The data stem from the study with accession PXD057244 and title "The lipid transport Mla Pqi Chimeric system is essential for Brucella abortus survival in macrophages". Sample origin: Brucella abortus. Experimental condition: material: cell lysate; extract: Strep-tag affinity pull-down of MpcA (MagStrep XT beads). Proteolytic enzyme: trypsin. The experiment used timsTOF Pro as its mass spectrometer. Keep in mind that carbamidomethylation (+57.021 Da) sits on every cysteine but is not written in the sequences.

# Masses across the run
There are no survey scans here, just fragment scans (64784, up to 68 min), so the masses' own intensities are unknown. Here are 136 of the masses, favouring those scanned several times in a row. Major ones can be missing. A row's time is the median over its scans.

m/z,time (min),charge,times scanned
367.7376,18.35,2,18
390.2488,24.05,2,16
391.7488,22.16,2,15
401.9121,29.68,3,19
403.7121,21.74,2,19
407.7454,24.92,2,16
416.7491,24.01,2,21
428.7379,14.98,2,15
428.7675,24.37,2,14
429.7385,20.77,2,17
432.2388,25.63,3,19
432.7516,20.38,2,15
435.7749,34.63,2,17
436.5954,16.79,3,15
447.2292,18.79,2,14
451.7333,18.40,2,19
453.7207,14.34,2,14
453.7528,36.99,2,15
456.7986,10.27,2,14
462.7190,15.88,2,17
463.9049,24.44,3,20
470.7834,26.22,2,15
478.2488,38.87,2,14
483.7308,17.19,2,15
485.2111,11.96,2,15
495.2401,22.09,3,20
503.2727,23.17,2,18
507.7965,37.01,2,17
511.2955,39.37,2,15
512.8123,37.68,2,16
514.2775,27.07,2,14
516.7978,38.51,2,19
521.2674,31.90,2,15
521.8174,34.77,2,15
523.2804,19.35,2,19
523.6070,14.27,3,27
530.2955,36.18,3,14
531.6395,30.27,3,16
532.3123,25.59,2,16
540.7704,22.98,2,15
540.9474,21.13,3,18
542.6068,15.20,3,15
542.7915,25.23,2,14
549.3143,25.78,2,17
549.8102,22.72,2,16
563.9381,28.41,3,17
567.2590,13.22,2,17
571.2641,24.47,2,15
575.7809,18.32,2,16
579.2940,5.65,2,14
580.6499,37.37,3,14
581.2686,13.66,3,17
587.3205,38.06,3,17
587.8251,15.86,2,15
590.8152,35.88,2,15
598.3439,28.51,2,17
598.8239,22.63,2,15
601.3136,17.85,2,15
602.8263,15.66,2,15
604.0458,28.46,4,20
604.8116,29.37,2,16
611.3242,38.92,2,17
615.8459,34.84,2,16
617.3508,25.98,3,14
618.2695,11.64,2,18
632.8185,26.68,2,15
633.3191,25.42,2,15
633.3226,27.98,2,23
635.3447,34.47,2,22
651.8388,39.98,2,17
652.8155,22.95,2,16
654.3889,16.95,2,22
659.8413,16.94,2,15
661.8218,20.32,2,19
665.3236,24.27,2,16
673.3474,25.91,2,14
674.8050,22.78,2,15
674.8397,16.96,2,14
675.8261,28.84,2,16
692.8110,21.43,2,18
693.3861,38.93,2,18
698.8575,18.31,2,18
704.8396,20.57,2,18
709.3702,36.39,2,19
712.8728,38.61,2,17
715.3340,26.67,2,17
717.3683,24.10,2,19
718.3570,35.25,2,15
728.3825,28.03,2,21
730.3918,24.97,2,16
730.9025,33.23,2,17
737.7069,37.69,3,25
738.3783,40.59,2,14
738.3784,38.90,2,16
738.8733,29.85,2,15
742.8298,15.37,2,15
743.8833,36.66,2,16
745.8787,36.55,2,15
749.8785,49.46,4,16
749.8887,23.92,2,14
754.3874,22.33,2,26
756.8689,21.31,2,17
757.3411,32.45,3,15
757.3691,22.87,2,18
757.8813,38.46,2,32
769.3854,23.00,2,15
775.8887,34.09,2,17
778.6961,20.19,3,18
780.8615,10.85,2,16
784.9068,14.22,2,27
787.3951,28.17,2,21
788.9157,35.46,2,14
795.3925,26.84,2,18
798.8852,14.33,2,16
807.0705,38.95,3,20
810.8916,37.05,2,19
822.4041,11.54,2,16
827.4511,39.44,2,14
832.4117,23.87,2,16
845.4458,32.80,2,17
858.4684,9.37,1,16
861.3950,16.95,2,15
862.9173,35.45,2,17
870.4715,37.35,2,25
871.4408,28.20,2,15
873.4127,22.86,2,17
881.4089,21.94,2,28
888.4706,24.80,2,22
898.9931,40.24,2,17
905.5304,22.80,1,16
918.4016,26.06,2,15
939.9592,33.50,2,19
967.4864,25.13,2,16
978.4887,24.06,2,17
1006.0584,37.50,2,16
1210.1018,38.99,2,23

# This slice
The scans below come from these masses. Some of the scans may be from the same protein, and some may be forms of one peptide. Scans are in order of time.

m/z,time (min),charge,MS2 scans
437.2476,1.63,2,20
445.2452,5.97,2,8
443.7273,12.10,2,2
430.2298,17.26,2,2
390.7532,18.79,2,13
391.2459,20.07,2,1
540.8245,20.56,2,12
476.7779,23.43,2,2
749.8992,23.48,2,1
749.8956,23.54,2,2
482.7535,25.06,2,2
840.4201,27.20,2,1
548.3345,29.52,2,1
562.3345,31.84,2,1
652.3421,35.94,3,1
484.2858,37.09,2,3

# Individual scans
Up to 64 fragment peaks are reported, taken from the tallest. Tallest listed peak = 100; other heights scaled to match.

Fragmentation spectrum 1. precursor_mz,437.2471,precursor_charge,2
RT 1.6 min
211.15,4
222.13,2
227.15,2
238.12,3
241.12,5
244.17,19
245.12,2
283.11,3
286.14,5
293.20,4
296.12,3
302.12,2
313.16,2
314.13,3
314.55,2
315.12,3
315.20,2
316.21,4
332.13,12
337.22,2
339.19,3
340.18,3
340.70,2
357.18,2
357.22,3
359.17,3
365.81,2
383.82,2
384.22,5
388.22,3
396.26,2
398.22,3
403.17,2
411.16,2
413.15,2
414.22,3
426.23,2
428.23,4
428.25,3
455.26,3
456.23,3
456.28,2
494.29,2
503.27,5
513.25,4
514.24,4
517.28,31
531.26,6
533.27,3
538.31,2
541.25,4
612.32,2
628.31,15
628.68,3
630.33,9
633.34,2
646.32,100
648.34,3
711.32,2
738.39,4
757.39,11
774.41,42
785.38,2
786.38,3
Ion assignments: 244.17 (y2+); 315.20 (y3+); 517.28 (y5+); 646.32 (y6+); 774.41 (y7+); 357.22 (b3+); 428.25 (b4+); 630.33 (b6+); 428.23 (y4-H2O+); 628.31 (y6-H2O+); 757.39 (y7-NH3+); 211.15 (b2-NH3+); 612.32 (b6-H2O+); 332.13 (int(EAM)); 403.17 (int(EAMA))
Top candidate: VKEAMAPK
Reliability: 99%

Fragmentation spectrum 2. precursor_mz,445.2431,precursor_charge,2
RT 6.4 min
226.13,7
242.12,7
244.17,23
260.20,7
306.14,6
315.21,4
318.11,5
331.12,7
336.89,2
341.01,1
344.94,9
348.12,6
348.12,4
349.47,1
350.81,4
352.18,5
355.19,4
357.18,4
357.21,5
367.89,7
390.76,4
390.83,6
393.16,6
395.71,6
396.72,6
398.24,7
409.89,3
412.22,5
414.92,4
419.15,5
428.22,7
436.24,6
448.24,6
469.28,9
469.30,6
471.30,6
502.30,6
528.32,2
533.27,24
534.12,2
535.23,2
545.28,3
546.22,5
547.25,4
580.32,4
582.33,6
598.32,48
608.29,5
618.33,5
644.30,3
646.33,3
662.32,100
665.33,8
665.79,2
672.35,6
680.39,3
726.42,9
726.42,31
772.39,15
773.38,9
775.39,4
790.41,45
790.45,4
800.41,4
Relative to scan 1, the neutral mass is about 15.99 Da heavier. Shared peaks include scan 1's b3+ and y2+. Moved by the same mass: scan 1's b6+ to 646.33, y5+ to 533.27, y6+ to 662.32, y7+ to 790.41.
Ion assignments: 244.17 (y2+); 533.27 (y5+); 662.32 (y6+); 790.41 (y7+); 395.71 (y7++); 357.21 (b3+); 646.33 (b6+); 398.24 (y4-CH4SO+); 469.28 (y5-CH4SO+); 598.32 (y6-CH4SO+); 644.30 (y6-H2O+); 726.42 (y7-CH4SO+); 772.39 (y7-H2O+); 773.38 (y7-NH3+); 618.33 (a6+); 436.24 (p-H2O++); 348.12 (int(EAM(+15.99)))
Top candidate: VKEAM(+15.99)APK
Reliability: 98%

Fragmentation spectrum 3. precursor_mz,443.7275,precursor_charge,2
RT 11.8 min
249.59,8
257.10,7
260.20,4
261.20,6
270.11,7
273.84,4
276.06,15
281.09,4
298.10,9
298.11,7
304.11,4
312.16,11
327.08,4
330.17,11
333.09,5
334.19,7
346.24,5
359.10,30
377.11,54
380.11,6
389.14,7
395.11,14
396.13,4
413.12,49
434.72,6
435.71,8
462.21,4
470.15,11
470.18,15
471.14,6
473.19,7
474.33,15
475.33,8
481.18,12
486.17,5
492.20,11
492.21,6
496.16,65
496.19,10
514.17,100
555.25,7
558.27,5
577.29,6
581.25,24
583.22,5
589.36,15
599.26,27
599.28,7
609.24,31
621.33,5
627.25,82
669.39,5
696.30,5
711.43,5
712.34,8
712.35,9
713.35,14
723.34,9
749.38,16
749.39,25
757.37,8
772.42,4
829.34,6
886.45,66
Ion assignments: 260.20 (y2+); 474.33 (y4+); 589.36 (y5+); 749.38 (y6+); 298.10 (b2+); 413.12 (b3+); 514.17 (b4+); 627.25 (b5+); 395.11 (b3-H2O+); 496.16 (b4-H2O+); 609.24 (b5-H2O+); 270.11 (a2+); 599.26 (a5+); 434.72 (p-H2O++); 886.45 (p+); 276.06 (int(CD)); 312.16 (int(DTL-H2O)); 330.17 (int(DTL)); 359.10 (int(CDT-H2O)); 377.11 (int(CDT))
Top candidate: HCDTLLK
Reliability: 99%

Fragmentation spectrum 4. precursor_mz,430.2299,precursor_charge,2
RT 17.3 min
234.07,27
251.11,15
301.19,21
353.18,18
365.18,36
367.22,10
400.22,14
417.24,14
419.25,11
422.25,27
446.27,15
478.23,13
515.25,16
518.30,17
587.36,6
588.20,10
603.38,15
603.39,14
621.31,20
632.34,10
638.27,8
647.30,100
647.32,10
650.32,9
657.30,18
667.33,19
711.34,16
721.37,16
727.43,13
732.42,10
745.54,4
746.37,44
Ion assignments: 417.24 (y3+); 647.30 (y5+); 746.37 (y6+); 400.22 (y3-NH3+); 515.25 (y4-NH3+); 365.18 (y6-NH3++); 667.33 (b6-H2O+)
Top candidate: IVDDLER
Reliability: 90%

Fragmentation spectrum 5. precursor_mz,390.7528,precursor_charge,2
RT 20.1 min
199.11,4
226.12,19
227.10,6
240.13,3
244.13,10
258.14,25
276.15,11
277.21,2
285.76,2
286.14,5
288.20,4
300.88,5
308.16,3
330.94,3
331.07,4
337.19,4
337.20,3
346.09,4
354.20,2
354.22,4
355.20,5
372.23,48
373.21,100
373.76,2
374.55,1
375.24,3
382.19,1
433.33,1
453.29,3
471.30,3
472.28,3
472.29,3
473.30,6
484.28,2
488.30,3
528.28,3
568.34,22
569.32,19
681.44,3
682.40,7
Ion assignments: 372.23 (y3+); 471.30 (y4+); 568.34 (y5+); 681.44 (y6+); 258.14 (y2-NH3+); 354.22 (y3-H2O+); 355.20 (y3-NH3+); 453.29 (y4-H2O+)
Top candidate: VLPVPQK
Reliability: 98%

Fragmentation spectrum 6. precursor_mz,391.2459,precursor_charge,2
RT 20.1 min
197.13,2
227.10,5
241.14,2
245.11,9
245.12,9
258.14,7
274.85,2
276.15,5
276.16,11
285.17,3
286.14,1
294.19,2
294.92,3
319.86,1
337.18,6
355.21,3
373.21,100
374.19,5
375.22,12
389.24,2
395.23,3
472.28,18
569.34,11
Compared with scan 5, this peptide measures about 0.99 Da heavier. Shifted by that mass: scan 5's y3+ to 373.21, y4+ to 472.28, y5+ to 569.34.
Ion assignments: 276.16 (y2+); 373.21 (y3+); 472.28 (y4+); 569.34 (y5+); 285.17 (y5++); 227.10 (int(PQ(+0.98))); 294.19 (int(PVP))
Top candidate: VLPVPQ(+0.98)K
Reliability: 90%

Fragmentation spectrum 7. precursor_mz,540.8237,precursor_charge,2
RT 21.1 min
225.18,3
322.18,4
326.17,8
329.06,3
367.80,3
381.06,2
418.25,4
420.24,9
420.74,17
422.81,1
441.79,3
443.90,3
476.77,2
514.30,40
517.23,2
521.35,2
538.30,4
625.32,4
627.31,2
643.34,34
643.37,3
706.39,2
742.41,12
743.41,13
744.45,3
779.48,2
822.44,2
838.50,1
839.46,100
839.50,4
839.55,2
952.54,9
Ion assignments: 514.30 (y4+); 643.34 (y5+); 322.18 (y5++); 742.41 (y6+); 839.46 (y7+); 420.24 (y7++); 952.54 (y8+); 476.77 (y8++); 625.32 (y5-H2O+); 822.44 (y7-NH3+); 326.17 (int(PVE))
Top candidate: KIPVEPIER
Reliability: 99%

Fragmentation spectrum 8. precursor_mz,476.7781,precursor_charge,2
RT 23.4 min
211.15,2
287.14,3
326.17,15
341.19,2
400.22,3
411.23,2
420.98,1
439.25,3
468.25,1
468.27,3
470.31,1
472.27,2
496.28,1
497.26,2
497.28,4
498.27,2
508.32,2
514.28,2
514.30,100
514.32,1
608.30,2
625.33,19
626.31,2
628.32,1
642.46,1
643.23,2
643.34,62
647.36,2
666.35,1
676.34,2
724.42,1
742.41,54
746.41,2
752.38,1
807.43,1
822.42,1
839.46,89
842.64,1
Against scan 7, this peptide measures about 128.09 Da lighter. Recurring here: scan 7's y4+, y5+, y6+ and y7+.
Ion assignments: 514.30 (y4+); 643.34 (y5+); 742.41 (y6+); 839.46 (y7+); 211.15 (b2+); 439.25 (b4+); 287.14 (y2-NH3+); 400.22 (y3-NH3+); 496.28 (y4-H2O+); 497.28 (y4-NH3+); 625.33 (y5-H2O+); 626.31 (y5-NH3+); 411.23 (y7-H2O++); 468.27 (p-NH3++); 326.17 (int(PVE))
Top candidate: IPVEPIER
Reliability: 99%

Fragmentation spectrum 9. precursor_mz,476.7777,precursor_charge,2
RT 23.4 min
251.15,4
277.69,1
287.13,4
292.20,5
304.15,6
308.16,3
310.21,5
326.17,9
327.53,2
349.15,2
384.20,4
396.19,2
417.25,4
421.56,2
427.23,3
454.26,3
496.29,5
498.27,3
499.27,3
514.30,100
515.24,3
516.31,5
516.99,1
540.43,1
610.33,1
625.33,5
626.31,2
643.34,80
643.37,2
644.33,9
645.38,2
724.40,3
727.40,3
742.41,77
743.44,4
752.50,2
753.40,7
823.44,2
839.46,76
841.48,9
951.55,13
The same precursor as scan 8 and at about the same time. The peaks in common include that scan's y4+, y5+, y6+ and y7+.
Ion assignments: 417.25 (y3+); 514.30 (y4+); 643.34 (y5+); 742.41 (y6+); 839.46 (y7+); 310.21 (b3+); 496.29 (y4-H2O+); 625.33 (y5-H2O+); 626.31 (y5-NH3+); 724.40 (y6-H2O+); 292.20 (b3-H2O+); 308.16 (int(PVE-H2O)); 326.17 (int(PVE))
Top candidate: IPVEPIER
Reliability: 99%

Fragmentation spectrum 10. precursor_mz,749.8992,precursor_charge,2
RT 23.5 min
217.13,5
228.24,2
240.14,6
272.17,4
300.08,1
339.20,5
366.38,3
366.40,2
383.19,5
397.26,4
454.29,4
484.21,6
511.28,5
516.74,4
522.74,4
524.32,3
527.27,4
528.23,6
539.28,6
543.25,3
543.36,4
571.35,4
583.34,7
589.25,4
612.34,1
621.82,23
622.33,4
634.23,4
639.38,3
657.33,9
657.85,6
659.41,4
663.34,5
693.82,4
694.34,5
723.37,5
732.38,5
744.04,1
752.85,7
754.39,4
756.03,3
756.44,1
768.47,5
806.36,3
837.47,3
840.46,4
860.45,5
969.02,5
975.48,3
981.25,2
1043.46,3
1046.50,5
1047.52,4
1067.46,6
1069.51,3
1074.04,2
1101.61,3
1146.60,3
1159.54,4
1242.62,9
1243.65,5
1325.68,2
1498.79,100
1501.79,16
Ion assignments: 543.36 (y5+); 860.45 (y8+); 975.48 (y9+); 1046.50 (y10+); 1242.62 (y12+); 621.82 (y12++); 657.33 (y13++); 524.32 (b6+); 754.39 (b8+); 1069.51 (b11+); 240.14 (b3-NH3+); 1498.79 (p+)
Top candidate: GKAPVADDSDIAAIR
Reliability: 99%

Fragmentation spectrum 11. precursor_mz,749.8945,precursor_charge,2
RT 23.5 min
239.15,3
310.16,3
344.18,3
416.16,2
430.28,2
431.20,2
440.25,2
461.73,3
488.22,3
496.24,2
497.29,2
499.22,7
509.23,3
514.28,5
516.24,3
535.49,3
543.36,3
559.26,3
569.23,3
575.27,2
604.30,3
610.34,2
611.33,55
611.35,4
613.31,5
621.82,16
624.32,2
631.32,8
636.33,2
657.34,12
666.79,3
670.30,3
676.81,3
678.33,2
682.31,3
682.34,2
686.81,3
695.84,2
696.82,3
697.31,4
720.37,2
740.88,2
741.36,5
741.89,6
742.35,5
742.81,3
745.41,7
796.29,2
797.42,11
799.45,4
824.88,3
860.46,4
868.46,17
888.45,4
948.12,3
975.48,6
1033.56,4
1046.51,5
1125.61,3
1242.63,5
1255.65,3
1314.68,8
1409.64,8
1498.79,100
The same precursor as scan 10 and at about the same time. Shared peaks include that scan's y5+, y8+, y9+, y10+, y12+, y12++ and y13++.
Ion assignments: 430.28 (y4+); 543.36 (y5+); 745.41 (y7+); 860.46 (y8+); 975.48 (y9+); 1046.51 (y10+); 1242.63 (y12+); 621.82 (y12++); 657.34 (y13++); 613.31 (y12-NH3++); 239.15 (b3-H2O+); 740.88 (p-H2O++); 1498.79 (p+)
Top candidate: GKAPVADDSDIAAIR
Reliability: 95%
Likely also present: IMEGTVASVPPQGGR, 2+, precursor 749.89. Ions: 431.20 (b4+); 514.28 (y5+); 611.33 (y6+); 631.32 (b6+); 868.46 (y9+); 888.45 (b9+); 1125.61 (y12+)

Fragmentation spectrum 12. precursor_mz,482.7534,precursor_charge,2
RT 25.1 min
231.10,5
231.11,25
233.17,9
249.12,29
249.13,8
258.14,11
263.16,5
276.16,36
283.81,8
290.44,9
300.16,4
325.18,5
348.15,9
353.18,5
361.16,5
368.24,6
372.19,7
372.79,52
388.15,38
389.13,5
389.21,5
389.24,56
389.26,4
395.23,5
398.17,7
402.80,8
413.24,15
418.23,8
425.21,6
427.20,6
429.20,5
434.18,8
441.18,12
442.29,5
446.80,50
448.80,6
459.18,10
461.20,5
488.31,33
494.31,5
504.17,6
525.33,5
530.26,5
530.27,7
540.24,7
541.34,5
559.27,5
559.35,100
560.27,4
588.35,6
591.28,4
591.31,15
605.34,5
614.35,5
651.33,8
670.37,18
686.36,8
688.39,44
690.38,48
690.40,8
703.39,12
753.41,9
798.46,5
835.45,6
Ion assignments: 276.16 (y2+); 389.24 (y3+); 488.31 (y4+); 559.35 (y5+); 688.39 (y6+); 835.45 (y7+); 418.23 (y7++); 258.14 (y2-H2O+); 541.34 (y5-H2O+); 670.37 (y6-H2O+); 388.15 (b3-H2O+); 459.18 (b4-H2O+); 249.12 (a2+); 300.16 (int(EAV)); 348.15 (int(FEA)); 413.24 (int(EAVI))
Top candidate: EFEAVIEK
Reliability: 99%

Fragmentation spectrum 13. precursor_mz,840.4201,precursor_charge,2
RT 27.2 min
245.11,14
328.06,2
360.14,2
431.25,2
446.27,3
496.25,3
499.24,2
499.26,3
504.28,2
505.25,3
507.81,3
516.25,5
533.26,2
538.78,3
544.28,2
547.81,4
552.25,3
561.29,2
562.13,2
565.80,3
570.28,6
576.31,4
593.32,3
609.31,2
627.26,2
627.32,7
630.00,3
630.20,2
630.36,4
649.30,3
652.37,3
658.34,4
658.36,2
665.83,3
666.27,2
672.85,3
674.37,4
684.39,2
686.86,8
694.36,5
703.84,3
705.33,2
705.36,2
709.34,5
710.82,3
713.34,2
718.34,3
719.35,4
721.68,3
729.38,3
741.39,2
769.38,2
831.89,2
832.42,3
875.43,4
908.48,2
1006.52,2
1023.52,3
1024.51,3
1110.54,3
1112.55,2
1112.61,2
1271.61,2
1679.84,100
Ion assignments: 245.11 (y2+); 360.14 (y3+); 570.28 (y5+); 499.26 (b5+); 627.32 (b6+); 609.31 (b6-H2O+)
Top candidate: IGRDGQPVGTEPLDPE
Reliability: 90%

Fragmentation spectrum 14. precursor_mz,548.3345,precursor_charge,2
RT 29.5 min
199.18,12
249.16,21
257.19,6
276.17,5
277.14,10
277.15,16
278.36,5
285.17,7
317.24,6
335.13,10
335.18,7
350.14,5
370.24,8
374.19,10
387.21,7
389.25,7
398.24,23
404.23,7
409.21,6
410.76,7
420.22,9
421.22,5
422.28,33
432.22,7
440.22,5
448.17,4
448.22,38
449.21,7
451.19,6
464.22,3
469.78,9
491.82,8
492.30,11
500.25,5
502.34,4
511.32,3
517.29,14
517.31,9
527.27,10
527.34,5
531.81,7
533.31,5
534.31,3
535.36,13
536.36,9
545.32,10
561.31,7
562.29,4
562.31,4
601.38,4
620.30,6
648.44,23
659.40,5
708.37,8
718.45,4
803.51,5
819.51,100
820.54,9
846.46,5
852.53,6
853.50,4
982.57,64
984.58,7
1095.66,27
Ion assignments: 422.28 (y3+); 535.36 (y4+); 648.44 (y5+); 819.51 (y7+); 982.57 (y8+); 277.15 (b2+); 448.22 (b4+); 561.31 (b5+); 249.16 (a2+); 420.22 (a4+); 276.17 (int(FK)); 335.13 (int(YGN)); 398.24 (int(GNII)); 502.34 (int(IIFK))
Top candidate: LYGNIIFKK
Reliability: 99%

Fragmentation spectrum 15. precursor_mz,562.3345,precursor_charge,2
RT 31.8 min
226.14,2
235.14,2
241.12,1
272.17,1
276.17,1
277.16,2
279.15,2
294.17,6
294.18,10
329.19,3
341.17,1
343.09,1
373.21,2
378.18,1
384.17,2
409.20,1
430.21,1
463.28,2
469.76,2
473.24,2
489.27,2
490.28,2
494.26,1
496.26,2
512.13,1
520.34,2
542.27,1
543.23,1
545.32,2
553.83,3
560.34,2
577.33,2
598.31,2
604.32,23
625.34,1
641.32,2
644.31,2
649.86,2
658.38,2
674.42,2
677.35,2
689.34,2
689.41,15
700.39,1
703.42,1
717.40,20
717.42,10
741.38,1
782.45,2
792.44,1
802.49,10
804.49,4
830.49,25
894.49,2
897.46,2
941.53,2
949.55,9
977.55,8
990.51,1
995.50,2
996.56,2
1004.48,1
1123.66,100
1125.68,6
Ion assignments: 294.18 (y2+); 520.34 (y4+); 490.28 (b4+); 604.32 (b5+); 717.40 (b6+); 830.49 (b7+); 977.55 (b8+); 276.17 (y2-H2O+); 277.16 (y2-NH3+); 689.41 (a6+); 802.49 (a7+); 553.83 (p-NH3++); 1123.66 (p+)
Top candidate: RLYGNIIFK
Reliability: 98%

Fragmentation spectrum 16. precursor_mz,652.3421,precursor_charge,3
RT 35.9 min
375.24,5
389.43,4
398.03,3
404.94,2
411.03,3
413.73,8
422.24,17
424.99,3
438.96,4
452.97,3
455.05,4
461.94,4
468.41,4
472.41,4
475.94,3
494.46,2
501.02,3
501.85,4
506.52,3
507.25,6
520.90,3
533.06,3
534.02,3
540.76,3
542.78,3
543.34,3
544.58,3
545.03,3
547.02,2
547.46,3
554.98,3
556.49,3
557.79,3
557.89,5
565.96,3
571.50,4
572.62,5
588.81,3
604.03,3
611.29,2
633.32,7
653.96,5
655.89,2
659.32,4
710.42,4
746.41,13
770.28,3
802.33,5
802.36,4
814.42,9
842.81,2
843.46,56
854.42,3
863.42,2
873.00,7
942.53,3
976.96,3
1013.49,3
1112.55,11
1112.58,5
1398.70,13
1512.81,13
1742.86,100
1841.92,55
Compared with scan 4, the neutral mass is about 1095.56 Da heavier. Moved by the same mass: scan 4's y3+ to 1512.81 (y13+ here), y5+ to 1742.86 (y15+ here), y6+ to 1841.92 (y16+ here).
Ion assignments: 375.24 (y3+); 633.32 (y5+); 746.41 (y6+); 843.46 (y7+); 422.24 (y7++); 942.53 (y8+); 557.79 (y10++); 1512.81 (y13+); 814.42 (y14++); 1742.86 (y15+); 1841.92 (y16+); 1013.49 (b9+); 507.25 (b9++); 1112.55 (b10+); 863.42 (y15-NH3++)
Top candidate: IVDDLERGDVPLEESIR
Reliability: 99%

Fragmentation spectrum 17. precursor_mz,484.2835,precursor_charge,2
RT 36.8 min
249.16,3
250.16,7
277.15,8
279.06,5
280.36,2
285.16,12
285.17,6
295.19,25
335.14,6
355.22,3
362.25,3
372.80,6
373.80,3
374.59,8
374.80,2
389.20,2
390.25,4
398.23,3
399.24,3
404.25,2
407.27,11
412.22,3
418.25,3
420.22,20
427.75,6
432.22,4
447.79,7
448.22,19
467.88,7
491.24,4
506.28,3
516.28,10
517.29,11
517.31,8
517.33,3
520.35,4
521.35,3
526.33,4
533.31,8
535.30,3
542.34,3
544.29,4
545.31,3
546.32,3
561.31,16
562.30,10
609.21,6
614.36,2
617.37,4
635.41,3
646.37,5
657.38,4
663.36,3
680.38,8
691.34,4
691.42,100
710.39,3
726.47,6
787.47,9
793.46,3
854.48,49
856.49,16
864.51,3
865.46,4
Compared with scan 14, this peptide measures about 128.10 Da lighter. Shared peaks include scan 14's b4+ and b5+. Shifted by that mass: scan 14's y4+ to 407.27 (y3+ here), y5+ to 520.35 (y4+ here), y7+ to 691.42 (y6+ here), y8+ to 854.48 (y7+ here).
Ion assignments: 407.27 (y3+); 520.35 (y4+); 691.42 (y6+); 854.48 (y7+); 427.75 (y7++); 448.22 (b4+); 561.31 (b5+); 617.37 (y5-NH3+); 249.16 (a2+); 533.31 (a5+); 285.16 (int(GNI)); 335.14 (int(YGN))
Top candidate: LYGNIIFK
Reliability: 95%

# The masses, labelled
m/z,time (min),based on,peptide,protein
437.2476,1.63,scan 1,VKEAMAPK,"CSN2 of Bos taurus, a contaminant"
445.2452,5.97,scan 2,VKEAM(+15.99)APK,"CSN2 of Bos taurus, a contaminant"
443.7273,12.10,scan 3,HCDTLLK,xseB
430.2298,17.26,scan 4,IVDDLER,xseB
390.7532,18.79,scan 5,VLPVPQK,"CSN2 of Bos taurus, a contaminant"
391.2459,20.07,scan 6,VLPVPQ(+0.98)K,"CSN2 of Bos taurus, a contaminant"
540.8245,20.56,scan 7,KIPVEPIER,fucU
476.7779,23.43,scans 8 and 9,IPVEPIER,fucU
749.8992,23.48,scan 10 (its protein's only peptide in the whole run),GKAPVADDSDIAAIR,surE (rests on one peptide)
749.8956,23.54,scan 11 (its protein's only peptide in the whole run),GKAPVADDSDIAAIR,surE (rests on one peptide)
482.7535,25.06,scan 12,EFEAVIEK,fucU
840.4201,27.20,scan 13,IGRDGQPVGTEPLDPE,xseB
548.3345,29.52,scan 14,LYGNIIFKK,fucU
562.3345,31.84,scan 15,RLYGNIIFK,fucU
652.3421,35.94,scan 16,IVDDLERGDVPLEESIR,xseB
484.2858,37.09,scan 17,LYGNIIFK,fucU

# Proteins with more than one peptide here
- Scans 1, 2, 5 and 6: 2 peptides of Beta-casein (CSN2, P02666, Bos taurus), a common contaminant. These scans cover residues 113-120 and 185-191 of its 224 residues.
- Scans 3, 4, 13 and 16: 4 peptides of Exodeoxyribonuclease 7 small subunit (xseB, Q57ET6). These scans cover residues 25-41, 52-58 and 69-84 of its 84 residues.
- Scans 7, 8, 9, 12, 14, 15 and 17: 6 peptides of FucU, fucose operon fucU protein (fucU, Q57CG6). These scans cover residues 86-93, 98-106 and 126-135 of its 140 residues.